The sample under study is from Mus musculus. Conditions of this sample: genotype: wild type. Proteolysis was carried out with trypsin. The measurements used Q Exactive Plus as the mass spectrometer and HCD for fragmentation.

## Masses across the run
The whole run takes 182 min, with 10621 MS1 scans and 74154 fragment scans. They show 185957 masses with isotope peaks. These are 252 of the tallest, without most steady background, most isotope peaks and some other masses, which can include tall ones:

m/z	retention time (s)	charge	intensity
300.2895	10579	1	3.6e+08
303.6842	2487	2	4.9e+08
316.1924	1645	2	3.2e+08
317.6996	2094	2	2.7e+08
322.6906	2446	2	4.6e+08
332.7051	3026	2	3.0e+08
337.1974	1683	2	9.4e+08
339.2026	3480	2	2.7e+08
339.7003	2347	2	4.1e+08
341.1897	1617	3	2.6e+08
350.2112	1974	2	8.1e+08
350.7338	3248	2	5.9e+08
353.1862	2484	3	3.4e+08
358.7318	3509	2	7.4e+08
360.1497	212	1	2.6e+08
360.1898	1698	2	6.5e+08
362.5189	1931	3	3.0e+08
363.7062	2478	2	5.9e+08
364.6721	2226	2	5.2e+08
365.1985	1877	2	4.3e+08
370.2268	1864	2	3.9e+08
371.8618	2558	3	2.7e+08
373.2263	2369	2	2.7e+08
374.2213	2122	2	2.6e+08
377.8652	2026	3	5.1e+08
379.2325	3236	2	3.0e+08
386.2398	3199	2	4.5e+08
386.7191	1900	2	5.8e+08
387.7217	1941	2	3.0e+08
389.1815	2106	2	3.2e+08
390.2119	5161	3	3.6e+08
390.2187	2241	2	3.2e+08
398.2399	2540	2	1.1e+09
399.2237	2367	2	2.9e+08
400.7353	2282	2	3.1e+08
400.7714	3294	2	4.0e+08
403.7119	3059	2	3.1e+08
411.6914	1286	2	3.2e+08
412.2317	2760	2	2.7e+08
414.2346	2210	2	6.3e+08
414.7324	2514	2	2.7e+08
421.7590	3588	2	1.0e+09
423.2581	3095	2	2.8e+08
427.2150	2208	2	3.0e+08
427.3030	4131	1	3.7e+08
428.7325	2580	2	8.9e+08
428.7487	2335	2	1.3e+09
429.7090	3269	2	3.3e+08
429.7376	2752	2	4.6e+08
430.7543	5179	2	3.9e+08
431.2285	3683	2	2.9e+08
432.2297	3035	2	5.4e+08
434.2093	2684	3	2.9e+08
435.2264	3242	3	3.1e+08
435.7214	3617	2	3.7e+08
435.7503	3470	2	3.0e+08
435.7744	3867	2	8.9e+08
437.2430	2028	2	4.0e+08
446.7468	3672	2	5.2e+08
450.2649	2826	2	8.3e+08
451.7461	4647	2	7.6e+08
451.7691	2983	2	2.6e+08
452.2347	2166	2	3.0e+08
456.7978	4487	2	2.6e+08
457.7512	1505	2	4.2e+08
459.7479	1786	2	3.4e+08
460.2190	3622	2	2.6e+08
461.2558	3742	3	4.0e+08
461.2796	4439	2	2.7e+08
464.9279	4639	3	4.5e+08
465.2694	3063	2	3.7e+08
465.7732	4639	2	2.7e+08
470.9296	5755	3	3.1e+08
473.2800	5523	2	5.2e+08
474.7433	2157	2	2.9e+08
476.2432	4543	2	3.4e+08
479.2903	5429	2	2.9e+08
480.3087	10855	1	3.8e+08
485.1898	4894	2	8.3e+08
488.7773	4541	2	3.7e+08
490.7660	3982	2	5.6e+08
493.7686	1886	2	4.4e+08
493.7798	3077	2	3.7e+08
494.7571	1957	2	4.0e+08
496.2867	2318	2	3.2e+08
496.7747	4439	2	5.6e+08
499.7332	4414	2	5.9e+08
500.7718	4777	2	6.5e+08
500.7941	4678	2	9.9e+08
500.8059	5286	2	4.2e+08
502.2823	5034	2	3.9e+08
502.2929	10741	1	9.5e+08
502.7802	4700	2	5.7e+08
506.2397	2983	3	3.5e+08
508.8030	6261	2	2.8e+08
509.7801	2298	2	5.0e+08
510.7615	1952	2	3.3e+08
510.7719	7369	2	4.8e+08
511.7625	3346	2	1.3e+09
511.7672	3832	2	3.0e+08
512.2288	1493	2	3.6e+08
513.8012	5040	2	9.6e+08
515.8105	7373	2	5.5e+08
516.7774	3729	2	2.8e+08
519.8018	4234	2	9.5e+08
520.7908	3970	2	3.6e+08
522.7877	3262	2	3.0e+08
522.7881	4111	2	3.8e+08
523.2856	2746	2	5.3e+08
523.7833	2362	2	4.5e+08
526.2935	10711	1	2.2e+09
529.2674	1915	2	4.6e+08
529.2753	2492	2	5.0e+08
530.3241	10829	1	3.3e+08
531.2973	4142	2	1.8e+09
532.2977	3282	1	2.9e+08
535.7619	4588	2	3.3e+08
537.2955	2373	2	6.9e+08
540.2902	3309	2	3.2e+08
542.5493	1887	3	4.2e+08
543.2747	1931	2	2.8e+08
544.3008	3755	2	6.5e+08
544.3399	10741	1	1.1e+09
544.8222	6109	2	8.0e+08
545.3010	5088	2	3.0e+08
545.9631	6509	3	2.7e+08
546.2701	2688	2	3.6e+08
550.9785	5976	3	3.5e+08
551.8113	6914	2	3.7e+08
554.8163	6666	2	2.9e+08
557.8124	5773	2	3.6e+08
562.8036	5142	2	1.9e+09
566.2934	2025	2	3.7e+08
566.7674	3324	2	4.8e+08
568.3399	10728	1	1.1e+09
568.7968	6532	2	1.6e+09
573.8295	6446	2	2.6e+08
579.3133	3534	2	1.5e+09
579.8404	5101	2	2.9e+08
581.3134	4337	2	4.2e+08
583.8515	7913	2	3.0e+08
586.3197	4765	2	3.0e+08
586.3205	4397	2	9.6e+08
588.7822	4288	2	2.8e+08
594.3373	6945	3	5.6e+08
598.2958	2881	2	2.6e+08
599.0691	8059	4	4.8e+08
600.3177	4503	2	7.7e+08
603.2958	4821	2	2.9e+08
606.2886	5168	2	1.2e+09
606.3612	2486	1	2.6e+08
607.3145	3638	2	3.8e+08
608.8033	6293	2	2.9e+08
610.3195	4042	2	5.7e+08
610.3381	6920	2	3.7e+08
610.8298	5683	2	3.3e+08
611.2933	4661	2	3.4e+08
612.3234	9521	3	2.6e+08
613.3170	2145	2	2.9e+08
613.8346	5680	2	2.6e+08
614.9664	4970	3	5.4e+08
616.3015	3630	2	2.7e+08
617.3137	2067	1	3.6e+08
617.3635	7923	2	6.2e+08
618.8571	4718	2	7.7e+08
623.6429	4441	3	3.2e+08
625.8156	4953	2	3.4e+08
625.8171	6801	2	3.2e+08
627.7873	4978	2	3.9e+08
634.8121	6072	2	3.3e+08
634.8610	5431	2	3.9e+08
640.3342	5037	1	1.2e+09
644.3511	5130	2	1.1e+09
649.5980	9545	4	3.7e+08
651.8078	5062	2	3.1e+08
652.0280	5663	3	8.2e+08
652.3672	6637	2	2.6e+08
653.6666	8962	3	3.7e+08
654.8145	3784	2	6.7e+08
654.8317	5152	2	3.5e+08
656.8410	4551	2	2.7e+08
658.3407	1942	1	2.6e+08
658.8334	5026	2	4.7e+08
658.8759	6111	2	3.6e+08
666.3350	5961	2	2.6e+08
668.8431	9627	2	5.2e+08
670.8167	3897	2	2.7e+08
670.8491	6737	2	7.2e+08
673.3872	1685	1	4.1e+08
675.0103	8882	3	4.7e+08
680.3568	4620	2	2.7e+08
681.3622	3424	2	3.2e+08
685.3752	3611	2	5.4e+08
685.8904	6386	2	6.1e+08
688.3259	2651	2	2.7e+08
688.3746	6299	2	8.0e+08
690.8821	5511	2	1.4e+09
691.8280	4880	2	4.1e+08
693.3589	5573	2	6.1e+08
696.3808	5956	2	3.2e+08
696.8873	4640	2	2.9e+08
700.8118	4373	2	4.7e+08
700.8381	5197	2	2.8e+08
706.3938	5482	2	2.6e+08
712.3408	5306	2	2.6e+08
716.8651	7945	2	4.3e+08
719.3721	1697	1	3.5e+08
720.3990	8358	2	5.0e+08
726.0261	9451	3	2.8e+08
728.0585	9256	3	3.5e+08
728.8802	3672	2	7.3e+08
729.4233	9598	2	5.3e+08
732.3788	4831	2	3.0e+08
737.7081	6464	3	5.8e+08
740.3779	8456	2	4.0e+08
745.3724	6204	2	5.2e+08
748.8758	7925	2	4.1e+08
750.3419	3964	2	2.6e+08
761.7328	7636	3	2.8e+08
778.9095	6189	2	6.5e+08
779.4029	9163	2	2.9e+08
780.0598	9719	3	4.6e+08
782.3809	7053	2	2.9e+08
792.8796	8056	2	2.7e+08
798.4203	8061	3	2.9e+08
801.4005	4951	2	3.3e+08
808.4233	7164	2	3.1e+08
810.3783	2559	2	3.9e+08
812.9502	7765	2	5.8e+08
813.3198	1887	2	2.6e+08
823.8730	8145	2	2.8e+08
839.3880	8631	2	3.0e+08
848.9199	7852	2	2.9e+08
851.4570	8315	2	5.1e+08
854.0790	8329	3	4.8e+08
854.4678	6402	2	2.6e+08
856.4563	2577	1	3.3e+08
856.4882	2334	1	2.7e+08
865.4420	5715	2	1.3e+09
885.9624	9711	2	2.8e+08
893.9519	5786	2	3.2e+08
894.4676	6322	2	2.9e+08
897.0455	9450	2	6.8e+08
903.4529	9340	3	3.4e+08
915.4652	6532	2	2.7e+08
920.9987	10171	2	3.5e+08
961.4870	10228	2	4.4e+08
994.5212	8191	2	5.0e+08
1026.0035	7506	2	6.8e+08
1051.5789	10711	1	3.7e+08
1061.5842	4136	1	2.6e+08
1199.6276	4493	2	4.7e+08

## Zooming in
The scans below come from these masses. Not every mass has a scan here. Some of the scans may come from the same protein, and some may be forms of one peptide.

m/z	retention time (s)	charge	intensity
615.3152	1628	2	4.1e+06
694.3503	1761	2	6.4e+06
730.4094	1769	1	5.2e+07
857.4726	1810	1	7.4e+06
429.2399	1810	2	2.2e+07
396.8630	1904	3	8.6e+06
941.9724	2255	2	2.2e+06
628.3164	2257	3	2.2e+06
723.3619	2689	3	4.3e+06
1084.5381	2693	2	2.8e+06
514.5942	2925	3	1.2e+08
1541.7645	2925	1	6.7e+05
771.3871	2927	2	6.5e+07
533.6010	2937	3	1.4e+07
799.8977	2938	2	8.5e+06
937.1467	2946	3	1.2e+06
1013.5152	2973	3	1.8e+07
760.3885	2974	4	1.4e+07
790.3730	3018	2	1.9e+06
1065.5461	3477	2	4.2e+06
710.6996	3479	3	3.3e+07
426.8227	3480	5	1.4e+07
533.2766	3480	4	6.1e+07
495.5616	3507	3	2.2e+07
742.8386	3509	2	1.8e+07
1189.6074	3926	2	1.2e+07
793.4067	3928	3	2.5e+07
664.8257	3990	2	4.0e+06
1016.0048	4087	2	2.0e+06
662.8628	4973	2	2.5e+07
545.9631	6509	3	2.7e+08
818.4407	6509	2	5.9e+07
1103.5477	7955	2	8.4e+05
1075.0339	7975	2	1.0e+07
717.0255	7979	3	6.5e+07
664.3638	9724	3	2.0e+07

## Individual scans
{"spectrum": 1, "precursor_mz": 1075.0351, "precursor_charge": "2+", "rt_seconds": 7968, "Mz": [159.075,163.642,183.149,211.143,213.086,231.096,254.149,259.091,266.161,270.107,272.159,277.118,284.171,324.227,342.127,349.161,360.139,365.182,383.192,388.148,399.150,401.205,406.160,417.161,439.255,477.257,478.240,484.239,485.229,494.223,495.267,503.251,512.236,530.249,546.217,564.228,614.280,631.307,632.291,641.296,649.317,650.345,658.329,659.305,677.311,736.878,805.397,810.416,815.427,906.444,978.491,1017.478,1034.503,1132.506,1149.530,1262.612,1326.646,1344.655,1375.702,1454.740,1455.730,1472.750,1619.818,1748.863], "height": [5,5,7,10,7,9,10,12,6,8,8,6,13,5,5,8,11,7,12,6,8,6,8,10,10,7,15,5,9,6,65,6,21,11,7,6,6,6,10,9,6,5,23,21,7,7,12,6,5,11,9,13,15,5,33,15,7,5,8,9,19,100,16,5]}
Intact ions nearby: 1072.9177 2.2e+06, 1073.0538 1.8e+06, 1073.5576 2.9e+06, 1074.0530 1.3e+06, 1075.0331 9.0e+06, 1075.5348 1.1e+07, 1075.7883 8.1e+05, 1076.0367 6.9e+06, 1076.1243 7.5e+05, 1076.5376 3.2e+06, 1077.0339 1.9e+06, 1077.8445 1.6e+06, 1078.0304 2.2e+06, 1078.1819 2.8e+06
Peak assignments: internal GT 159.075 | internal PL-CO 183.149 | internal PL 211.143 | internal TE-H2O 213.086 | internal TE 231.096 | b3-H2O 254.149 | internal EE 259.091 | y2-H2O 266.161 | b3 272.159 | internal EF 277.118 | y2 284.171 | internal PLI 324.227 | internal TEE-H2O 342.127 | internal PNH 349.161 | internal TEE 360.139 | b4-H2O 383.192 | internal EEF-H2O 388.148 | b4 401.205 | internal EEF 406.160 | internal GTEE 417.161 | internal PLID 439.255 | y4-H2O 477.257 | y4-NH3 478.240 | y4 495.267 | b5-H2O 512.236 | b5 530.249 | a6 649.317 | y5 658.329 | b6-H2O 659.305 | b6 677.311 | y12^2+ 736.878 | y6 805.397 | y13^2+ 810.416 | y7 906.444 | y8-NH3 1017.478 | y8 1034.503 | y9-NH3 1132.506 | y9 1149.530 | y10 1262.612 | b12-H2O 1326.646 | b12 1344.655 | y11 1375.702 | y12-H2O 1454.740 | y12-NH3 1455.730 | y12 1472.750 | y13 1619.818 | y14 1748.863
Proposed peptide: LGTEEFPLIDQTFYPNHK
Estimated confidence: high
Other contenders: none

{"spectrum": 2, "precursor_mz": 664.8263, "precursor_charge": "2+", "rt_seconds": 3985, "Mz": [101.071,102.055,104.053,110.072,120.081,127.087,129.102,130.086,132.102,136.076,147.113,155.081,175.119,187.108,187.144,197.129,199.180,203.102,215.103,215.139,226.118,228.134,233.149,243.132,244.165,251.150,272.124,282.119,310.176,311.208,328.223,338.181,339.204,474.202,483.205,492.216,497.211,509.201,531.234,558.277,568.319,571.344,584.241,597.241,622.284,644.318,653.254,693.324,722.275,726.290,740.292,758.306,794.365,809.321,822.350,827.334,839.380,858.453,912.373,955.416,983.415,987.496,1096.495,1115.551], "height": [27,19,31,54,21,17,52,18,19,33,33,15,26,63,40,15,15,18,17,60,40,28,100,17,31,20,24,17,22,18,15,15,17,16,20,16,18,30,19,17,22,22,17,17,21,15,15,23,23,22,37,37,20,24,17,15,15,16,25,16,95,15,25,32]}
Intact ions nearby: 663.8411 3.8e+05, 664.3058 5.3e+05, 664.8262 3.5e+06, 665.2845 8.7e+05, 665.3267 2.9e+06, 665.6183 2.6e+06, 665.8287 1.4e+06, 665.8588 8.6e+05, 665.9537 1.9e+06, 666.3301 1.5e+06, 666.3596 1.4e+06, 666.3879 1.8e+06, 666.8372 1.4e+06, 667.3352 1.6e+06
Peak assignments: imm. Q 101.071 | imm. H 110.072 | y1 132.102 | y2-H2O 215.139 | internal PGA 226.118 | y2 233.149 | internal SSP 272.124 | b3 282.119 | y3-H2O 328.223 | internal PGAL 339.204 | b11-H2O^2+ 483.205 | b11^2+ 492.216 | b5 497.211 | y6 571.344 | b6 584.241 | b8-H2O 740.292 | b8 758.306 | b10 912.373 | a11 955.416 | b11 983.415 | b12 1096.495
Proposed peptide: GSHSQSSSPGALTL
Estimated confidence: high
Other contenders: none

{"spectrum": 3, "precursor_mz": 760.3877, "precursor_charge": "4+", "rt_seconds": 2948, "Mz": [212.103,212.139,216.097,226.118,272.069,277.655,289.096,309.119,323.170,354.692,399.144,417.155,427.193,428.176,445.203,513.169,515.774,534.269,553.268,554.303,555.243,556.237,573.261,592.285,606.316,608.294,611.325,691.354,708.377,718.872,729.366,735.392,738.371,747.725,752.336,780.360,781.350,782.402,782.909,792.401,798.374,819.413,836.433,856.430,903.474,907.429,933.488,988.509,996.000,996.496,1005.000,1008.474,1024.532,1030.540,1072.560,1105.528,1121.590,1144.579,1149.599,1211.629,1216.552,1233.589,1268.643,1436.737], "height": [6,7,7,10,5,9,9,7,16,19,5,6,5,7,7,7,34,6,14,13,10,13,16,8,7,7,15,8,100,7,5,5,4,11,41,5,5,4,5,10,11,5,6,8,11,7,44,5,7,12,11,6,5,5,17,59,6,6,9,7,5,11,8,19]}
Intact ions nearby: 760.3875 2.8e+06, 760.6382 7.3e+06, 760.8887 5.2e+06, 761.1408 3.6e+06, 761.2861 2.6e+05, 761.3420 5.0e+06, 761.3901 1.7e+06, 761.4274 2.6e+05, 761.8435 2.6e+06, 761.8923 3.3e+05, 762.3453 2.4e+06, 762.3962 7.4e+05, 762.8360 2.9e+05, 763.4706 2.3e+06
Peak assignments: b2-H2O 212.103 | internal SQ 216.097 | internal QP 226.118 | y5^2+ 277.655 | internal PPQ 323.170 | y7^2+ 354.692 | b4-H2O 427.193 | b4-NH3 428.176 | b4 445.203 | y10^2+ 515.774 | internal PPPQGG 534.269 | y5 554.303 | b5-NH3 556.237 | b5 573.261 | y6 611.325 | y7-NH3 691.354 | y7 708.377 | b14-H2O^2+ 729.366 | b14^2+ 738.371 | y22^3+ 747.725 | b8-H2O 780.360 | b8-NH3 781.350 | y16^2+ 782.402 | y16^2+ isotope 782.909 | b8 798.374 | y8-NH3 819.413 | y8 836.433 | y9 933.488 | y19^2+ 988.509 | b20-H2O^2+ 996.000 | b20-H2O^2+ isotope 996.496 | b20^2+ 1005.000 | y10 1030.540 | y21^2+ 1072.560 | y12 1144.579 | y23^2+ 1149.599
Proposed peptide: QTSQQPAGPPAQQRPPPQGGPPQPGPGPQR
Estimated confidence: fairly high
Other contenders: none
Likely interfering peptide: QC[Carbamidomethyl]QPTDTVC[Carbamidomethyl]ASVR/2 at m/z 761.34, with b2 289.096 | b3 417.155 | y5 592.285 | y7 792.401 | y8 907.429 | y9 1008.474 | y10 1105.528 | y11 1233.589

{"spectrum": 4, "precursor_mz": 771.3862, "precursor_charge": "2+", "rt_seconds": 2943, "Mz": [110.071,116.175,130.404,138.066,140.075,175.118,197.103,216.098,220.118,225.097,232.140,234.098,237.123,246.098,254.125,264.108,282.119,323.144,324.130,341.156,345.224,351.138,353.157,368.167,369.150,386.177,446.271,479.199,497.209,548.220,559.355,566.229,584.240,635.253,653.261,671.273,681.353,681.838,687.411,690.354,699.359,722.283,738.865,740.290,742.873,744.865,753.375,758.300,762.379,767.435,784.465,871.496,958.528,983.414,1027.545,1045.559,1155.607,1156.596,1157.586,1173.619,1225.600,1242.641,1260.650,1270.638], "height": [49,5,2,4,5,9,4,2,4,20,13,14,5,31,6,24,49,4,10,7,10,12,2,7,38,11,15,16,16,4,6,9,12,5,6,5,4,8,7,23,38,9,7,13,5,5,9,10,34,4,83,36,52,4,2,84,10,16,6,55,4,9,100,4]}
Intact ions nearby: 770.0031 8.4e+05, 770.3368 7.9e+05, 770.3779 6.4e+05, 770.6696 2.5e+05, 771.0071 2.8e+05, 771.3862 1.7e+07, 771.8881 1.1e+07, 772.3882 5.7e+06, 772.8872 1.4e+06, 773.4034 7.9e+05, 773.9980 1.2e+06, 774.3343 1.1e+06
Relative to scan 2, the neutral mass is about 213.12 Da heavier. Recurring here: that scan's b3, b5, b6, b8 and b11. Moved by the same mass: scan 2's y1 to 345.224 (y3 here), y2 to 446.271 (y4 here), y6 to 784.465 (y8 here).
Peak assignments: imm. H 110.071 | y1 175.118 | internal SH-CO 197.103 | internal SQ 216.098 | internal SH 225.097 | y2 232.140 | a3 254.125 | b3-H2O 264.108 | b3 282.119 | a4 341.156 | y3 345.224 | b4-H2O 351.138 | internal HSQ 353.157 | b4 369.150 | y4 446.271 | b5-H2O 479.199 | b5 497.209 | y5 559.355 | b6-H2O 566.229 | b6 584.240 | b7-H2O 653.261 | b7 671.273 | y7 687.411 | y14-H2O^2+ 690.354 | y14^2+ 699.359 | b8-H2O 740.290 | y15^2+ 742.873 | b8 758.300 | parent-H2O^2+ 762.379 | y8-NH3 767.435 | y8 784.465 | y9 871.496 | y10 958.528 | b11 983.414 | y11-H2O 1027.545 | y11 1045.559 | y12-H2O 1155.607 | y12-NH3 1156.596 | y12 1173.619 | y13-H2O 1242.641 | y13 1260.650
Proposed peptide: GSHSQSSSPGALTLGR
Estimated confidence: high
Other contenders: none

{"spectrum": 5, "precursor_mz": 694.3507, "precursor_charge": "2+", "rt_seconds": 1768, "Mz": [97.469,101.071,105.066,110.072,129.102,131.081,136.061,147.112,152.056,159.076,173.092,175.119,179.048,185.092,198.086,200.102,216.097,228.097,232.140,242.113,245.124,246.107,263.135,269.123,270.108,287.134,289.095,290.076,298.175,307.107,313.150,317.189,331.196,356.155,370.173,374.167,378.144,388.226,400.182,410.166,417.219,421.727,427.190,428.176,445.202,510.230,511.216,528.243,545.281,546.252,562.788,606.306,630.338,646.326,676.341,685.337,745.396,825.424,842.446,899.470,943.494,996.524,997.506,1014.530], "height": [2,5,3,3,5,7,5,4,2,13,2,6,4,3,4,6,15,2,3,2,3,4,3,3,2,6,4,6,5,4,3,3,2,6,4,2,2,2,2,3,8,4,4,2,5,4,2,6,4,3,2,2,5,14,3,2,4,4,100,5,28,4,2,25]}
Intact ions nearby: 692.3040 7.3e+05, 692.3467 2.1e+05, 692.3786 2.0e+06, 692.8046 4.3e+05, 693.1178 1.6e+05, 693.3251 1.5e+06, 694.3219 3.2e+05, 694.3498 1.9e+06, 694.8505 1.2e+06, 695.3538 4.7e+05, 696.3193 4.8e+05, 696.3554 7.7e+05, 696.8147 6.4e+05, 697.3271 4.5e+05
Peak assignments: imm. Q 101.071 | a2 131.081 | b2 159.076 | internal AT 173.092 | y1 175.119 | internal SQ-H2O 198.086 | internal QA 200.102 | internal SQ 216.097 | b3-H2O 228.097 | y2 232.140 | b3 246.107 | internal ASQ-H2O 269.123 | internal ASQ 287.134 | internal TPV 298.175 | b4-H2O 356.155 | b4 374.167 | y4 417.219 | y8^2+ 421.727 | b5-H2O 427.190 | b5-NH3 428.176 | b5 445.202 | b6-H2O 528.243 | y5 545.281 | b6 546.252 | y11-H2O^2+ 562.788 | y12-H2O^2+ 606.306 | y6 646.326 | parent-H2O^2+ 685.337 | y7 745.396 | y8 842.446 | y9 943.494 | y10-H2O 996.524 | y10-NH3 997.506 | y10 1014.530
Proposed peptide: SASQATPVTQGQGR
Estimated confidence: high
Other contenders: none

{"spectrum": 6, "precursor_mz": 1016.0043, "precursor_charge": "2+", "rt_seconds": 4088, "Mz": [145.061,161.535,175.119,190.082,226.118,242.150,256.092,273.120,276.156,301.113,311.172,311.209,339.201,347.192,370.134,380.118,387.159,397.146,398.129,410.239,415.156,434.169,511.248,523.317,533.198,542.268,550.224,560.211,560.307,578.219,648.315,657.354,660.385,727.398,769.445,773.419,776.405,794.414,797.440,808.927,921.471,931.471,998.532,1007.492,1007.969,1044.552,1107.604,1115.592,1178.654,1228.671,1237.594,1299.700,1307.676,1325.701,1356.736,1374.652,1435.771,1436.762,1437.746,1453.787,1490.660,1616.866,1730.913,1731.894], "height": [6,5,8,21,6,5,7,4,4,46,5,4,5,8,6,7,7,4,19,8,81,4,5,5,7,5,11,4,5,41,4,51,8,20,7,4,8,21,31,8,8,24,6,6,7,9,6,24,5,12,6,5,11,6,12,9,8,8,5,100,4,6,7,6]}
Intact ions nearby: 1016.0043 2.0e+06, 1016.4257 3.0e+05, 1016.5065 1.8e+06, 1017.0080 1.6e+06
Peak assignments: a1 145.061 | internal PGA 226.118 | internal GAI 242.150 | a2 273.120 | y2 276.156 | b2 301.113 | internal PNV 311.172 | internal PGAI 339.201 | y3 347.192 | a3 387.159 | b3-H2O 397.146 | b3-NH3 398.129 | internal PGAIA 410.239 | b3 415.156 | internal PNVAE 511.248 | a4 550.224 | b4-H2O 560.211 | y5 560.307 | b4 578.219 | y6 657.354 | y14^2+ 727.398 | y7-H2O 776.405 | y7 794.414 | y15^2+ 808.927 | y17-NH3^2+ 921.471 | y8 931.471 | parent-NH3^2+ 1007.492 | y9 1044.552 | y10 1115.592 | y11 1228.671 | b11 1237.594 | y13 1356.736 | b12 1374.652 | y14-H2O 1435.771 | y14-NH3 1436.762 | y14 1453.787
Proposed peptide: [Carbamidomethyl]-DQNYPGAIAIHHPNVAEK
Estimated confidence: medium
Other contenders: D[Carbamidomethyl]QNYPGAIAIHHPNVAEK [very low]

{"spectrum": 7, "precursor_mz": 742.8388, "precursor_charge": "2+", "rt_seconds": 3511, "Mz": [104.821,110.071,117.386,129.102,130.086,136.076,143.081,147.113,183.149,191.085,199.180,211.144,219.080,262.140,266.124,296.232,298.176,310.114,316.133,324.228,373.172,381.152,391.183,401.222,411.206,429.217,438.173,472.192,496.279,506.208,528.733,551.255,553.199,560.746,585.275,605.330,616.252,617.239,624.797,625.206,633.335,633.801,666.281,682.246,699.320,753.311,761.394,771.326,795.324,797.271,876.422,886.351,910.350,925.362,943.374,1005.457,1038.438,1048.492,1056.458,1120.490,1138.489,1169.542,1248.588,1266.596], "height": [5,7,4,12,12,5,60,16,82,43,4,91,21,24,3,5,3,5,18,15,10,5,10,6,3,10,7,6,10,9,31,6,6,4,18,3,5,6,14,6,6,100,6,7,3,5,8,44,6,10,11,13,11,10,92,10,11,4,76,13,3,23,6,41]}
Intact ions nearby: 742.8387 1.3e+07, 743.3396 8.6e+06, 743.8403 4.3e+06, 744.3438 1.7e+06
Peak assignments: imm. H 110.071 | y1-H2O 129.102 | y1-NH3 130.086 | y1 147.113 | internal PL-CO 183.149 | a2 191.085 | internal PL 211.144 | b2 219.080 | y2 262.140 | internal HQ 266.124 | internal GDH 310.114 | b3 316.133 | internal PLI 324.228 | y3-H2O 373.172 | internal DHQ 381.152 | y3 391.183 | a4 401.222 | b4-H2O 411.206 | b4 429.217 | internal GDHQ 438.173 | y8^2+ 472.192 | internal PLIGD 496.279 | y4 506.208 | y9^2+ 528.733 | y10^2+ 585.275 | y5-H2O 616.252 | y5-NH3 617.239 | y11-H2O^2+ 624.797 | internal PLIGDH 633.335 | y11^2+ 633.801 | y12^2+ 699.320 | y6-H2O 753.311 | y6 771.326 | y7 886.351 | y8-H2O 925.362 | y8 943.374 | y9-H2O 1038.438 | y9 1056.458 | y10 1169.542 | y11-H2O 1248.588 | y11 1266.596
Proposed peptide: SMPLIGDHQDEDK
Estimated confidence: high
Other contenders: none

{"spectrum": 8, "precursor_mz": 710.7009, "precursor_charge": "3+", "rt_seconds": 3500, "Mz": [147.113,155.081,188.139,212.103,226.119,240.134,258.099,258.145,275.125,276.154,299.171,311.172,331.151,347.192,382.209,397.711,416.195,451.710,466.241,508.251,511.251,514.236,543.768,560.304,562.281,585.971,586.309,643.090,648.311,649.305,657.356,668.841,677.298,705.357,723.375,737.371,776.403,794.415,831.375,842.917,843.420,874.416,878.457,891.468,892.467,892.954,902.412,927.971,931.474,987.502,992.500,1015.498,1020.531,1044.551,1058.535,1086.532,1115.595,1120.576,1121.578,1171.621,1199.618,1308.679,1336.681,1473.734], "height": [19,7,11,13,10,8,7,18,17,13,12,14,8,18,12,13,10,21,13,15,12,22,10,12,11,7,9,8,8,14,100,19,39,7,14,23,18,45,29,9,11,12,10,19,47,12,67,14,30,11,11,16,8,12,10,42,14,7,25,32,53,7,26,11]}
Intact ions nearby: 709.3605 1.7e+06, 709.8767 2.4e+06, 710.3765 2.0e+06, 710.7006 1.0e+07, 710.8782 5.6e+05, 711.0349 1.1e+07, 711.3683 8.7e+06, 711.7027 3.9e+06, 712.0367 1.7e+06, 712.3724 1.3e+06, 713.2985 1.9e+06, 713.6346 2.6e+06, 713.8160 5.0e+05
Peak assignments: y1 147.113 | internal PG 155.081 | internal PN 212.103 | internal PGA 226.119 | y2-H2O 258.145 | internal HH 275.125 | y2 276.154 | internal PNV 311.172 | y3 347.192 | internal PNVA 382.209 | y7^2+ 397.711 | b7^2+ 416.195 | b8^2+ 451.710 | y8^2+ 466.241 | b9^2+ 508.251 | internal PNVAE 511.251 | b4 514.236 | b10^2+ 543.768 | y5 560.304 | a5 649.305 | y6 657.356 | b12^2+ 668.841 | b5 677.298 | b13^2+ 737.371 | y7-H2O 776.403 | y7 794.415 | b7 831.375 | b15^2+ 842.917 | b15^2+ isotope 843.420 | a8 874.416 | b8 902.412 | b17^2+ 927.971 | y8 931.474 | y18^2+ 987.502 | b18^2+ 992.500 | b9 1015.498 | y9 1044.551 | a10 1058.535 | b10 1086.532 | y10 1115.595 | a11 1171.621 | b11 1199.618 | a12 1308.679 | b12 1336.681 | b13 1473.734
Proposed peptide: RDQNYPGAIAIHHPNVAEK
Estimated confidence: high
Other contenders: none

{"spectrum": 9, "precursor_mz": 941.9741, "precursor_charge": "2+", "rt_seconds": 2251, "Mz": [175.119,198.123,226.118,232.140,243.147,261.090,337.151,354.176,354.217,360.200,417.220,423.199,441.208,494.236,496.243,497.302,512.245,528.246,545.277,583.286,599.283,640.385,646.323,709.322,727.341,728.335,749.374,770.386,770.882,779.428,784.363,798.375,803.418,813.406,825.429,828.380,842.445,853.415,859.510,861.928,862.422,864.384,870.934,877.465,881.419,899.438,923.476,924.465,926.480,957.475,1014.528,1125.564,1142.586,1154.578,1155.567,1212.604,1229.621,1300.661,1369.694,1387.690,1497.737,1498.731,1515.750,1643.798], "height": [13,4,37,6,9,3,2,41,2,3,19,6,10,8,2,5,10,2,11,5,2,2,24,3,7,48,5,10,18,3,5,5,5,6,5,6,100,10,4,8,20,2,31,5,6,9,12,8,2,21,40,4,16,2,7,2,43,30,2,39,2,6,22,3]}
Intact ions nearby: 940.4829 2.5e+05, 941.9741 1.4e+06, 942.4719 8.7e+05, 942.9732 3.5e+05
Relative to scan 5, the neutral mass is about 495.25 Da heavier. Shared peaks include scan 5's y1, y2, y4, y5, y6, y8 and y10.
Peak assignments: y1 175.119 | internal PQ-CO 198.123 | internal PQ 226.118 | y2 232.140 | internal PQQ 354.176 | y3 360.200 | y4 417.220 | internal PQQS 441.208 | b5 496.243 | internal PQQSA 512.245 | y5-NH3 528.246 | y5 545.277 | b6 583.286 | y6 646.323 | y15-H2O^2+ 749.374 | y16-H2O^2+ 813.406 | y8-NH3 825.429 | y8 842.445 | y17-H2O^2+ 861.928 | y17-NH3^2+ 862.422 | y17^2+ 870.934 | y9-NH3 926.480 | y10 1014.528 | y11-NH3 1125.564 | y11 1142.586 | y12-NH3 1212.604 | y12 1229.621 | y13 1300.661 | y14-H2O 1369.694 | y14 1387.690 | y15-H2O 1497.737 | y15-NH3 1498.731 | y15 1515.750 | y16 1643.798
Proposed peptide: AAPQQSASQATPVTQGQGR
Estimated confidence: high
Other contenders: none

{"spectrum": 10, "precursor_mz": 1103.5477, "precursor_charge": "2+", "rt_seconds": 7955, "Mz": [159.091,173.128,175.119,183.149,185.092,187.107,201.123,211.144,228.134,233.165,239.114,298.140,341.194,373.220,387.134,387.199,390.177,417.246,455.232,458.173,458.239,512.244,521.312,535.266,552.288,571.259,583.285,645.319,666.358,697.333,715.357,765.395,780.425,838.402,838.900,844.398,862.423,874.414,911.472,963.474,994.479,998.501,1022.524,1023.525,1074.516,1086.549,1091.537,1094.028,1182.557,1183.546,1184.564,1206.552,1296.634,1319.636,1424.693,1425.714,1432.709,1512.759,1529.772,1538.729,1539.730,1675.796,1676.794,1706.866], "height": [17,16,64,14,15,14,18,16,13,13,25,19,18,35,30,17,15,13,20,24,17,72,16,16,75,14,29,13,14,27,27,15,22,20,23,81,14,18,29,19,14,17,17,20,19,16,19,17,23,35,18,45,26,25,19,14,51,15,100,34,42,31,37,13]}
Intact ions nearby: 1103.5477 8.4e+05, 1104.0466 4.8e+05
Relative to scan 1, this peptide measures about 57.03 Da heavier. Shifted by that mass: scan 1's y2 to 341.194, y4 to 552.288, y5 to 715.357, y6 to 862.423, y7 to 963.474.
Peak assignments: y2 341.194 | y3 455.232 | b5-H2O 512.244 | y4-NH3 535.266 | y4 552.288 | y5 715.357 | y12^2+ 765.395 | y6 862.423 | y7 963.474 | y8-NH3 1074.516 | y8 1091.537 | y9 1206.552 | y10 1319.636 | y11 1432.709 | y12-NH3 1512.759 | y12 1529.772
Proposed peptide: LGTEEFPLIDQTFYPNH[Carbamidomethyl]K
Estimated confidence: medium
Other contenders: none

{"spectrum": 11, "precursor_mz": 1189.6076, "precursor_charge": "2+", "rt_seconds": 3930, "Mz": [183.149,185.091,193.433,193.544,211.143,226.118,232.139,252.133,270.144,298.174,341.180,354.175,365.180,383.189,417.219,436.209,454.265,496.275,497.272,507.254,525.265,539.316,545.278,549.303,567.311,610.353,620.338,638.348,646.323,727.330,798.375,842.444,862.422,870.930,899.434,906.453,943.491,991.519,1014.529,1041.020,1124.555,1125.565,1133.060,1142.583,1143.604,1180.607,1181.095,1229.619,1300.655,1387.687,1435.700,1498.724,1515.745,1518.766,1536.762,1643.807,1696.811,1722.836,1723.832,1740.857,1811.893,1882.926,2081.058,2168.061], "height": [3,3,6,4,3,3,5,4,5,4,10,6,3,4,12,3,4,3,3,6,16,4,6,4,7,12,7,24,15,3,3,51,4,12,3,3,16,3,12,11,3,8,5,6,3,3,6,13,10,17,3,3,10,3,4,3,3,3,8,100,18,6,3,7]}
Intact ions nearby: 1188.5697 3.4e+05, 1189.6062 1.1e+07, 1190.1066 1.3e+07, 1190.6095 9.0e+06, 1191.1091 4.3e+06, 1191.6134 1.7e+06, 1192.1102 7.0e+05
Against scan 9, this peptide measures about 495.27 Da heavier. Shared peaks include scan 9's y10, y11, y12, y13, y14, y15, y16 and y17^2+. Moved by the same mass: that scan's b5 to 991.519 (b10 here).
Peak assignments: a2 183.149 | internal PS 185.091 | b2 211.143 | internal PQ 226.118 | y2 232.139 | internal PTA-H2O 252.133 | internal PTA 270.144 | b3 298.174 | internal PTAA 341.180 | internal PQQ 354.175 | internal PSPT 383.189 | y4 417.219 | b5 496.275 | internal PSPTAA 525.265 | a6 539.316 | y5 545.278 | b6-H2O 549.303 | b6 567.311 | a7 610.353 | b7-H2O 620.338 | b7 638.348 | y6 646.323 | y8 842.444 | y17-NH3^2+ 862.422 | y17^2+ 870.930 | y18^2+ 906.453 | y9 943.491 | b10 991.519 | y10 1014.529 | y21^2+ 1041.020 | y23-NH3^2+ 1124.555 | y11-NH3 1125.565 | y23^2+ 1133.060 | y11 1142.583 | parent-H2O^2+ 1180.607 | parent-NH3^2+ 1181.095 | y12 1229.619 | y13 1300.655 | y14 1387.687 | b15 1435.700 | y15-NH3 1498.724 | y15 1515.745 | b16 1536.762 | y16 1643.807 | y17-H2O 1722.836 | y17-NH3 1723.832 | y17 1740.857 | y18 1811.893 | y19 1882.926 | y22 2168.061
Proposed peptide: LPSPTAAPQQSASQATPVTQGQGR
Estimated confidence: high
Other contenders: none

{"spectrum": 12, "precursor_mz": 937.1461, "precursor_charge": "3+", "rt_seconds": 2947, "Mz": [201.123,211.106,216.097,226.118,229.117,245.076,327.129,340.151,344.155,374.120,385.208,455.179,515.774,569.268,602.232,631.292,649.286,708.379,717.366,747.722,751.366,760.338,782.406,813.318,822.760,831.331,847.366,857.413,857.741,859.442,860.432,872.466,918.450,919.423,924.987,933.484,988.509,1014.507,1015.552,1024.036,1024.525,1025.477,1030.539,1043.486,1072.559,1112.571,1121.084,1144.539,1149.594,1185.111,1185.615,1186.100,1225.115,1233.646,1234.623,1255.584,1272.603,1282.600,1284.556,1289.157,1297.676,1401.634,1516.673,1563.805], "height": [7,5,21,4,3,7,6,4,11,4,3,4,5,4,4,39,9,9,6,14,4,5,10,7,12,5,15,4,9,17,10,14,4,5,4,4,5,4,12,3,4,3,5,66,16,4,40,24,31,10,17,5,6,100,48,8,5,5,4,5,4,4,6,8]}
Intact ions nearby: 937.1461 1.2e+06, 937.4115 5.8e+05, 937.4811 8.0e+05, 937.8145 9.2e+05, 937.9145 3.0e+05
Compared with scan 3, this peptide measures about 229.11 Da lighter. The peaks in common include scan 3's y7, y9, y10, y10^2+, y16^2+, y19^2+, y21^2+ and y23^2+. Shifted by that mass: scan 3's b4 to 216.097 (b2 here), b5 to 344.155 (b3 here), b8 to 569.268 (b6 here).
Peak assignments: b2 216.097 | internal QP 226.118 | b3-NH3 327.129 | b3 344.155 | y10^2+ 515.774 | b6 569.268 | b7-NH3 649.286 | y7 708.379 | y16^2+ 782.406 | y25^3+ 822.760 | y9 933.484 | y19^2+ 988.509 | y20^2+ 1024.036 | y10 1030.539 | y21^2+ 1072.559 | y22-NH3^2+ 1112.571 | y22^2+ 1121.084 | y23^2+ 1149.594 | y24^2+ 1185.111 | y24^2+ isotope 1185.615 | y25-NH3^2+ 1225.115 | y25^2+ 1233.646 | y26-NH3^2+ 1289.157 | y26^2+ 1297.676 | y16 1563.805
Proposed peptide: SQQPAGPPAQQRPPPQGGPPQPGPGPQR
Estimated confidence: fairly high
Other contenders: none

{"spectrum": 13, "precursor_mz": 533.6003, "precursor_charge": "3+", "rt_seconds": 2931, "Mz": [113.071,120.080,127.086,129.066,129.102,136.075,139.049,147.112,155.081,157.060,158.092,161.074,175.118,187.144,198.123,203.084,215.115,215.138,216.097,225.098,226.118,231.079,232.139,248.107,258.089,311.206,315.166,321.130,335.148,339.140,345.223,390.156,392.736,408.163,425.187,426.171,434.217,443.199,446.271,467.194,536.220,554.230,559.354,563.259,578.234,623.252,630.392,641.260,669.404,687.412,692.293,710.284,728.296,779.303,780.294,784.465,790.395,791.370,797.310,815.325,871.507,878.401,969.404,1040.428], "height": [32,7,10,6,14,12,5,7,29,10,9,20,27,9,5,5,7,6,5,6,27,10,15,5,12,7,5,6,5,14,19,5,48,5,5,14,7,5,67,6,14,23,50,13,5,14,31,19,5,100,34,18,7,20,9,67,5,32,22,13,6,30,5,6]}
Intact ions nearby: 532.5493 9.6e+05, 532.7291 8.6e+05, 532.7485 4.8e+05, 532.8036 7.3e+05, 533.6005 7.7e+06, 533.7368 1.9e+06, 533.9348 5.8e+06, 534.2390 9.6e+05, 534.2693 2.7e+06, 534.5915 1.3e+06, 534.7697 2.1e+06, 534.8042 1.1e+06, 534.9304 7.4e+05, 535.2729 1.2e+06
Against scan 4, the neutral mass is about 57.02 Da heavier. Shared peaks include that scan's y1, y2, y3, y4, y5, y7 and y8. Shifted by that mass: that scan's b3 to 339.140, b4 to 426.171, b5 to 554.230, b6 to 641.260, b7 to 728.296.
Peak assignments: internal PG-CO 127.086 | internal GA 129.066 | internal PG 155.081 | y1-NH3 158.092 | y1 175.118 | internal LT-CO 187.144 | y2-NH3 215.115 | internal LT 215.138 | internal SQ 216.097 | internal SH 225.098 | internal PGA 226.118 | y2 232.139 | b3 339.140 | y3 345.223 | y8^2+ 392.736 | b8^2+ 408.163 | b4 426.171 | y4 446.271 | b5-H2O 536.220 | b5 554.230 | y5 559.354 | b6-H2O 623.252 | y6 630.392 | b6 641.260 | y7-H2O 669.404 | y7 687.412 | b7-H2O 710.284 | b7 728.296 | y8 784.465 | b8-H2O 797.310 | b8 815.325 | b10 969.404 | b11 1040.428
Proposed peptide: [Carbamidomethyl]-GSHSQSSSPGALTLGR
Estimated confidence: low
Other contenders: GSH[Carbamidomethyl]SQSSSPGALTLGR [very low]

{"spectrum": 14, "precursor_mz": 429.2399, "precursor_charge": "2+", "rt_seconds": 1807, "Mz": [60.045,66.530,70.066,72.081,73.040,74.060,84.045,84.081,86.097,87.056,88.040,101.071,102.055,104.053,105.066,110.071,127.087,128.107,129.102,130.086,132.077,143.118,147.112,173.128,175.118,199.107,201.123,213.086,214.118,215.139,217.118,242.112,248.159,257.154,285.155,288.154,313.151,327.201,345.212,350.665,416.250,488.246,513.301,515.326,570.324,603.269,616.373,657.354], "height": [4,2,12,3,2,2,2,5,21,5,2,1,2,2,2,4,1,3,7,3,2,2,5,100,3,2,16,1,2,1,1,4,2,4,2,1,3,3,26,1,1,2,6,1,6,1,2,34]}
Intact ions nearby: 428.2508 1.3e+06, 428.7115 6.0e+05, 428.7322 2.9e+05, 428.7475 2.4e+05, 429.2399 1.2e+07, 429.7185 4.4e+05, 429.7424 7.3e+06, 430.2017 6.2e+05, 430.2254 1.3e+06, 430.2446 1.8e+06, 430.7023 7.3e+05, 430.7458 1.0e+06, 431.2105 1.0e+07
Peak assignments: a1 60.045 | imm. P 70.066 | imm. T 74.060 | imm. K-NH3 84.081 | imm. L/I 86.097 | y1-H2O 129.102 | y1-NH3 130.086 | y1 147.112 | a2 173.128 | internal PT 199.107 | b2 201.123 | internal SGP 242.112 | y2 248.159 | y5^2+ 257.154 | b3 288.154 | internal SGPA 313.151 | y3-H2O 327.201 | y3 345.212 | y4 416.250 | y5 513.301 | y6 570.324 | y7 657.354
Proposed peptide: SISGPAPTK
Estimated confidence: high
Other contenders: none

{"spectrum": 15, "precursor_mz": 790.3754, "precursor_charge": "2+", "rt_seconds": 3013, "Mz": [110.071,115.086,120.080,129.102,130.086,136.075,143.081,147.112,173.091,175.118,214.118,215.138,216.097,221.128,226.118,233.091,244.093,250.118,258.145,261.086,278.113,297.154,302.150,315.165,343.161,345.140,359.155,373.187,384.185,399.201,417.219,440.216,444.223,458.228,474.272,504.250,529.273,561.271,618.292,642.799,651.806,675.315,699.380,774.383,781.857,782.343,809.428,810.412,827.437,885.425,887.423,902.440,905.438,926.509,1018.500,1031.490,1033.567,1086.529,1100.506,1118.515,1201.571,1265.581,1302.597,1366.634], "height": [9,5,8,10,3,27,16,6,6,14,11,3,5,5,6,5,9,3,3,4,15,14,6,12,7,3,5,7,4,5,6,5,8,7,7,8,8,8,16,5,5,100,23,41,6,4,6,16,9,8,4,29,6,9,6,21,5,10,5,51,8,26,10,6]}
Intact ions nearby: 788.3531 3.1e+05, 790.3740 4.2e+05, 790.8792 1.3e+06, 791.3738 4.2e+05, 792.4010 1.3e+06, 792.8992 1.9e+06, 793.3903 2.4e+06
Peak assignments: a2 115.086 | imm. F 120.080 | b2 143.081 | internal AT 173.091 | y1 175.118 | b3 214.118 | b4-H2O 297.154 | b4 315.165 | internal SEQ 345.140 | y5 417.219 | b5-H2O 444.223 | y6 504.250 | y7 561.271 | y8 618.292 | y9 675.315 | y10 774.383 | parent-NH3^2+ 781.857 | b9-H2O 887.423 | y11 902.440 | b9 905.438 | y12 1031.490 | y13-H2O 1100.506 | y13 1118.515 | y14 1265.581 | y15 1366.634
Proposed peptide: AAATFSEQVGGGSGGAGR
Estimated confidence: high
Other contenders: none

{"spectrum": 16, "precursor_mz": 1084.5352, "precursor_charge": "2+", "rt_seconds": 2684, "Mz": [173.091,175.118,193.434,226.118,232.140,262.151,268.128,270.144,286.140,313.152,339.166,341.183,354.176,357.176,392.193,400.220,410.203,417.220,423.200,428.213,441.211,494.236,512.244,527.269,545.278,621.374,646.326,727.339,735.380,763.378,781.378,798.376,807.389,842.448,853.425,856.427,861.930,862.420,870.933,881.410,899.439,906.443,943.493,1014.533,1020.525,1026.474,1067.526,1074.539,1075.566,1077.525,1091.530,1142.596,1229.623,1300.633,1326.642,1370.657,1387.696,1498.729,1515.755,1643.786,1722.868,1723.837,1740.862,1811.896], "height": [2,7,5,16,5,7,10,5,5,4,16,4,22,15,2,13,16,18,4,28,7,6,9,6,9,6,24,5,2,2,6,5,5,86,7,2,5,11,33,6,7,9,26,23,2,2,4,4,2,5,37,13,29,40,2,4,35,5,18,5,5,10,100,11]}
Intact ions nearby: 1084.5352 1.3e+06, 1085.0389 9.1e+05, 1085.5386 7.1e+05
Relative to scan 11, the neutral mass is about 210.14 Da lighter. The peaks in common include scan 11's y11, y12, y14, y15, y17, y17^2+, y18 and y18^2+. Shifted by that mass: scan 11's b6 to 357.176 (b4 here), b7 to 428.213 (b5 here), b10 to 781.378 (b8 here).
Peak assignments: internal TA 173.091 | y1 175.118 | internal PQ 226.118 | y2 232.140 | b3-H2O 268.128 | internal PTA 270.144 | b3 286.140 | b4-H2O 339.166 | internal PTAA 341.183 | internal PQQ 354.176 | b4 357.176 | a5 400.220 | b5-H2O 410.203 | y4 417.220 | b5 428.213 | internal PQQS 441.211 | internal PQQSA 512.244 | y5 545.278 | y6 646.326 | b8-H2O 763.378 | b8 781.378 | y8 842.448 | y17-H2O^2+ 861.930 | y17-NH3^2+ 862.420 | y17^2+ 870.933 | y18^2+ 906.443 | y9 943.493 | y10 1014.533 | b11 1026.474 | y11 1142.596 | y12 1229.623 | y14-NH3 1370.657 | y14 1387.696 | y15-NH3 1498.729 | y15 1515.755 | y17-NH3 1723.837 | y17 1740.862 | y18 1811.896
Proposed peptide: SPTAAPQQSASQATPVTQGQGR
Estimated confidence: high
Other contenders: none

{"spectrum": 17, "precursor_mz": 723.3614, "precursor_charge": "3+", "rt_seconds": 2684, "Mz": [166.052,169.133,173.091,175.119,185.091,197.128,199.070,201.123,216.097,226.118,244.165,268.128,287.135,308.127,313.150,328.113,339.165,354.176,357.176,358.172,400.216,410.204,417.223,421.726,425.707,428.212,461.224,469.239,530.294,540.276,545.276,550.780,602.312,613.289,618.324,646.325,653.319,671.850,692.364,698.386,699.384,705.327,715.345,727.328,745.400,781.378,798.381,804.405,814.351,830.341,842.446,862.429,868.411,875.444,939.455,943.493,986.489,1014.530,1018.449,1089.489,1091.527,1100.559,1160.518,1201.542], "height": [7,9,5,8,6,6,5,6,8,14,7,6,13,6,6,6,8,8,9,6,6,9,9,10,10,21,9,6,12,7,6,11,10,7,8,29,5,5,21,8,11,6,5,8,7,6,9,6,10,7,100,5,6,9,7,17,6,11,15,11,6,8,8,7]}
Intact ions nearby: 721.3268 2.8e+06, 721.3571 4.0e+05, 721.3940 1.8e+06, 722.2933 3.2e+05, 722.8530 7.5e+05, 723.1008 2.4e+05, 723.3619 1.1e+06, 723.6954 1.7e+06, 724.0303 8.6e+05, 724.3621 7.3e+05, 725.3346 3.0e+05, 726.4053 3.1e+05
Same neutral mass as scan 16, at another charge and at about the same time. Shared peaks include that scan's b8, y1, y4, y5, y6, y8, y9 and y10.
Peak assignments: internal PV-CO 169.133 | internal TA 173.091 | y1 175.119 | b2 185.091 | internal PV 197.128 | internal VT 201.123 | internal QS 216.097 | internal PQ 226.118 | b3-H2O 268.128 | internal QSA 287.135 | b4-H2O 339.165 | internal PQQ 354.176 | b4 357.176 | internal ASQA 358.172 | a5 400.216 | b5-H2O 410.204 | y4 417.223 | y8^2+ 421.726 | b5 428.212 | y5 545.276 | y6 646.325 | b7 653.319 | y7 745.400 | b8 781.378 | y8 842.446 | y17-NH3^2+ 862.429 | b9 868.411 | b10 939.455 | y9 943.493 | y10 1014.530
Proposed peptide: SPTAAPQQSASQATPVTQGQGR
Estimated confidence: high
Other contenders: none

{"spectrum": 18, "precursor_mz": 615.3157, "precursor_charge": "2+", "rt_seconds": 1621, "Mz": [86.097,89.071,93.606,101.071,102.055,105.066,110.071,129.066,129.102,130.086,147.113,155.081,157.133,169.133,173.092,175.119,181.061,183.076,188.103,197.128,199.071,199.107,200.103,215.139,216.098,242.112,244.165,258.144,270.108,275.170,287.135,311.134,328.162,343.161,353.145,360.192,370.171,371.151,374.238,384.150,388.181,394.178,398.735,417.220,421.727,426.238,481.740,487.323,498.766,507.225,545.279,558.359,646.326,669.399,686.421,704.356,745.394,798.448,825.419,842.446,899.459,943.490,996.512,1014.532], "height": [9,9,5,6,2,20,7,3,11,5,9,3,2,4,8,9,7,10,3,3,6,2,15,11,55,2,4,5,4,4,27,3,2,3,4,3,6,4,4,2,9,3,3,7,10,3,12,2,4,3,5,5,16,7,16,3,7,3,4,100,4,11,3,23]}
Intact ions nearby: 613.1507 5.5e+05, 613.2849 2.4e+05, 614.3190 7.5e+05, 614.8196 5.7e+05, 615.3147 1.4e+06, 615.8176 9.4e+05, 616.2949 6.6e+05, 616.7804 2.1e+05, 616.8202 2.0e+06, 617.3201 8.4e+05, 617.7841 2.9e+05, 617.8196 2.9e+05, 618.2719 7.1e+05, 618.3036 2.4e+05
Against scan 5, the neutral mass is about 158.07 Da lighter. The peaks in common include that scan's y4, y5, y6, y7, y8, y8^2+, y9 and y10. Shifted by that mass: scan 5's b4 to 216.098 (b2 here), b5 to 287.135 (b3 here), b6 to 388.181 (b4 here).
Peak assignments: imm. Q 101.071 | internal AT-H2O 155.081 | internal PV-CO 169.133 | internal AT 173.092 | y1 175.119 | a2 188.103 | internal PV 197.128 | b2-NH3 199.071 | internal TP 199.107 | internal QA 200.103 | b2 216.098 | b3-NH3 270.108 | b3 287.135 | b4-H2O 370.171 | b4 388.181 | y4 417.220 | y8^2+ 421.727 | y10-H2O^2+ 498.766 | y5 545.279 | y6 646.326 | y7 745.394 | y8-NH3 825.419 | y8 842.446 | y9 943.490 | y10-H2O 996.512 | y10 1014.532
Proposed peptide: SQATPVTQGQGR
Estimated confidence: high
Other contenders: none

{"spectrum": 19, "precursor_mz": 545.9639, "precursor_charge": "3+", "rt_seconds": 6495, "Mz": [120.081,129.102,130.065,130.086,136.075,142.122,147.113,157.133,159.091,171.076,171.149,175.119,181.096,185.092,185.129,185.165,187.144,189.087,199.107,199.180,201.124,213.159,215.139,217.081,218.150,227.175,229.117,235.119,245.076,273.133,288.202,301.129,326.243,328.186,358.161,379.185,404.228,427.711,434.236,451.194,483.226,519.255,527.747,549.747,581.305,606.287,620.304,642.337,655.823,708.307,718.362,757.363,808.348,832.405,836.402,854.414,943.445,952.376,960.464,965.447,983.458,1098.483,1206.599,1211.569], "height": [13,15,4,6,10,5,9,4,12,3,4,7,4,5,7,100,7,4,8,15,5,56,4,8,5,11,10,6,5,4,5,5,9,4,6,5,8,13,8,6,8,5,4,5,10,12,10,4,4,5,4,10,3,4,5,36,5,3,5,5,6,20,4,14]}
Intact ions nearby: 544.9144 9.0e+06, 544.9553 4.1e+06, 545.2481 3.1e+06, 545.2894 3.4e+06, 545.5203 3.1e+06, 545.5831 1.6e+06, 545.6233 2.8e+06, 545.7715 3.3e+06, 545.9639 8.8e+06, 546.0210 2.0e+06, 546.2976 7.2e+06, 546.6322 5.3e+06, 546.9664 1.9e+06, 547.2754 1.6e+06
Peak assignments: y1-H2O 129.102 | y1-NH3 130.086 | y1 147.113 | imm. W 159.091 | a2 185.165 | internal TD-CO 189.087 | internal LL-CO 199.180 | y2-NH3 201.124 | b2 213.159 | internal TD 217.081 | y2 218.150 | internal LL 227.175 | internal ID 229.117 | internal PH 235.119 | internal DE 245.076 | b3 326.243 | internal VID 328.186 | internal IDE 358.161 | y6^2+ 379.185 | y3 404.228 | y7^2+ 427.711 | internal PHTD 451.194 | y8-H2O^2+ 483.226 | y4 519.255 | y9^2+ 549.747 | y10^2+ 606.287 | y5 620.304 | y11^2+ 655.823 | internal PHTDWA 708.307 | y6 757.363 | y7-H2O 836.402 | y7 854.414 | y8-H2O 965.447 | y8 983.458 | y9 1098.483 | y10 1211.569
Proposed peptide: VLLVIDEPHTDWAK
Estimated confidence: high
Other contenders: none

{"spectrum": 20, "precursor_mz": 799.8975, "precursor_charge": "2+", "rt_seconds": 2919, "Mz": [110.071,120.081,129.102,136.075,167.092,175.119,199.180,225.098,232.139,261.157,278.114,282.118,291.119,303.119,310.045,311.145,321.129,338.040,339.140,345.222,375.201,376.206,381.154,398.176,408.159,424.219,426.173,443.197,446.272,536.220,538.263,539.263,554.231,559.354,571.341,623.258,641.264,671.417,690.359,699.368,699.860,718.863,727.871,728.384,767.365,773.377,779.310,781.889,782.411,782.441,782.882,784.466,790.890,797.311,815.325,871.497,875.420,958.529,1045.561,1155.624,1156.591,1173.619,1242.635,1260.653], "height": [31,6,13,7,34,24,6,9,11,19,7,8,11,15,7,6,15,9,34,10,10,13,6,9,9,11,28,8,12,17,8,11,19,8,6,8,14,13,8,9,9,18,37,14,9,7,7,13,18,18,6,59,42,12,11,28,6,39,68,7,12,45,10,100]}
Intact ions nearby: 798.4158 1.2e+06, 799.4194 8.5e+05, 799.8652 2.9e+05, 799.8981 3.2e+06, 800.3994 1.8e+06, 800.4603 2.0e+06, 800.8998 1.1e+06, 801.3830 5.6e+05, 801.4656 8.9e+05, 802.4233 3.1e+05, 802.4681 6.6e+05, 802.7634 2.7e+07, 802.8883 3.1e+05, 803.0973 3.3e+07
Peak assignments: imm. H 110.071 | y1 175.119 | y2 232.139 | internal SH[Carbamidomethyl] 282.118 | a3 311.145 | b3-H2O 321.129 | b3 339.140 | y3 345.222 | a4 398.176 | b4 426.173 | y4 446.272 | b5-H2O 536.220 | b5 554.231 | y5 559.354 | b6-H2O 623.258 | b6 641.264 | y14-H2O^2+ 718.863 | y14^2+ 727.871 | y8 784.466 | parent-H2O^2+ 790.890 | b8-H2O 797.311 | b8 815.325 | y9 871.497 | y10 958.529 | y11 1045.561 | y12-NH3 1156.591 | y12 1173.619 | y13-H2O 1242.635 | y13 1260.653
Proposed peptide: GSH[Carbamidomethyl]SQSSSPGALTLGR
Estimated confidence: low
Other contenders: [Carbamidomethyl]-GSHSQSSSPGALTLGR [very low]

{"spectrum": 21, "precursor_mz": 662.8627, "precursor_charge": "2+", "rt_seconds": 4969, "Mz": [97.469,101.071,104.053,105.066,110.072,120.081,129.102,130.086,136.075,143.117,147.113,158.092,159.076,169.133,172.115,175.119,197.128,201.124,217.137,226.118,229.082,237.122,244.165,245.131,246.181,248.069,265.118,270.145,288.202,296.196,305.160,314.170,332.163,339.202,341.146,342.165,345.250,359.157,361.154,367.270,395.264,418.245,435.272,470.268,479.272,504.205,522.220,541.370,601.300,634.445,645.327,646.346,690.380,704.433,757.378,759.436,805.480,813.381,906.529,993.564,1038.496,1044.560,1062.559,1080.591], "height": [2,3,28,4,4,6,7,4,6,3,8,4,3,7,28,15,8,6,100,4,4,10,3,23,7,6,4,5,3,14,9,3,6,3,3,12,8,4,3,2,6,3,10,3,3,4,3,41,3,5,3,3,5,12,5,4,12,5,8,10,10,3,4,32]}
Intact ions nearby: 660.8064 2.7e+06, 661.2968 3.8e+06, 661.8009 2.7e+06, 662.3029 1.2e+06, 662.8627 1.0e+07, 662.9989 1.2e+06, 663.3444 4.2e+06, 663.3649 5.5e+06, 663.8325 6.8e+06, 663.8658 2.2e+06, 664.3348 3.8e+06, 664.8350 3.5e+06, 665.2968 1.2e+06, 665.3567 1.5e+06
Peak assignments: imm. M 104.053 | y1-H2O 129.102 | y1-NH3 130.086 | imm. Y 136.075 | y1 147.113 | internal PV-CO 169.133 | internal PV 197.128 | internal LS 201.124 | a2 217.137 | internal TY-CO 237.122 | b2 245.131 | y2 246.181 | internal TY 265.118 | internal PVV 296.196 | b3 332.163 | y3 345.250 | internal PVVV 395.264 | y5 541.370 | y6 704.433 | y7 805.480 | y8 906.529 | y9 993.564 | y10 1080.591
Proposed peptide: MLSSTTYPVVVK
Estimated confidence: high
Other contenders: none

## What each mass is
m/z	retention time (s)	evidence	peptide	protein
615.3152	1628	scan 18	SQATPVTQGQGR	Syn1
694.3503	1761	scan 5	SASQATPVTQGQGR	Syn1
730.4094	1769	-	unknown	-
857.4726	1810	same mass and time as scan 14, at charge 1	SISGPAPTK	Syn1
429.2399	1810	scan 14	SISGPAPTK	Syn1
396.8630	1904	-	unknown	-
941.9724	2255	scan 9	AAPQQSASQATPVTQGQGR	Syn1
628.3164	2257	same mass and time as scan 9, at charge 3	AAPQQSASQATPVTQGQGR	Syn1
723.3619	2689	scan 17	SPTAAPQQSASQATPVTQGQGR	Syn1
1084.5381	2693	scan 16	SPTAAPQQSASQATPVTQGQGR	Syn1
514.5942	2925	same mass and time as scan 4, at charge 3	GSHSQSSSPGALTLGR	Syn1
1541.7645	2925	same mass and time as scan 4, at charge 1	GSHSQSSSPGALTLGR	Syn1
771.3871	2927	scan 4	GSHSQSSSPGALTLGR	Syn1
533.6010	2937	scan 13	[Carbamidomethyl]-GSHSQSSSPGALTLGR (uncertain)	Syn1, if the peptide is right
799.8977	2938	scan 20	GSH[Carbamidomethyl]SQSSSPGALTLGR (only a guess)	Syn1, if the peptide is right
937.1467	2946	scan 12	SQQPAGPPAQQRPPPQGGPPQPGPGPQR	Syn1
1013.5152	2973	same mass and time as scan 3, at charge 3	QTSQQPAGPPAQQRPPPQGGPPQPGPGPQR	Syn1
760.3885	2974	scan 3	QTSQQPAGPPAQQRPPPQGGPPQPGPGPQR	Syn1
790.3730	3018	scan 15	AAATFSEQVGGGSGGAGR	Syn1
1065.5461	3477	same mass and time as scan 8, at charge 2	RDQNYPGAIAIHHPNVAEK	Protease 1 (P15636) of Achromobacter lyticus, a contaminant
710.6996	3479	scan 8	RDQNYPGAIAIHHPNVAEK	Protease 1 (P15636) of Achromobacter lyticus, a contaminant
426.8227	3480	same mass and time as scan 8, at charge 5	RDQNYPGAIAIHHPNVAEK	Protease 1 (P15636) of Achromobacter lyticus, a contaminant
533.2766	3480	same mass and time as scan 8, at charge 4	RDQNYPGAIAIHHPNVAEK	Protease 1 (P15636) of Achromobacter lyticus, a contaminant
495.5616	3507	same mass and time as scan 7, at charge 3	SMPLIGDHQDEDK	Syn1
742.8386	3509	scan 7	SMPLIGDHQDEDK	Syn1
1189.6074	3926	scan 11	LPSPTAAPQQSASQATPVTQGQGR	Syn1
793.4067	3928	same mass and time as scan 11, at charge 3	LPSPTAAPQQSASQATPVTQGQGR	Syn1
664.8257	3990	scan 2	GSHSQSSSPGALTL	Syn1
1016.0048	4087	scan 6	[Carbamidomethyl]-DQNYPGAIAIHHPNVAEK (uncertain)	Protease 1 (P15636) of Achromobacter lyticus, a contaminant, if the peptide is right
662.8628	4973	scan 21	MLSSTTYPVVVK	Syn1
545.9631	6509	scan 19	VLLVIDEPHTDWAK	Syn1
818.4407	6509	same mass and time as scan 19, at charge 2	VLLVIDEPHTDWAK	Syn1
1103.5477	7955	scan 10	LGTEEFPLIDQTFYPNH[Carbamidomethyl]K (uncertain)	Syn1, if the peptide is right
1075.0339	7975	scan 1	LGTEEFPLIDQTFYPNHK	Syn1
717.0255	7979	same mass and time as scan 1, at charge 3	LGTEEFPLIDQTFYPNHK	Syn1
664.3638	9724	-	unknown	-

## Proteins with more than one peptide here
- Scans 1, 2, 3, 4, 5, 7, 9, 11, 12, 14, 15, 16, 17, 18, 19 and 21: 15 peptides of Synapsin-1 (Syn1, O88935). These scans cover residues 91-108, 115-128, 239-256, 258-269, 391-403, 431-476, 508-531 and 568-576 of its 706 residues. Scans 10, 13 and 20 may belong here too.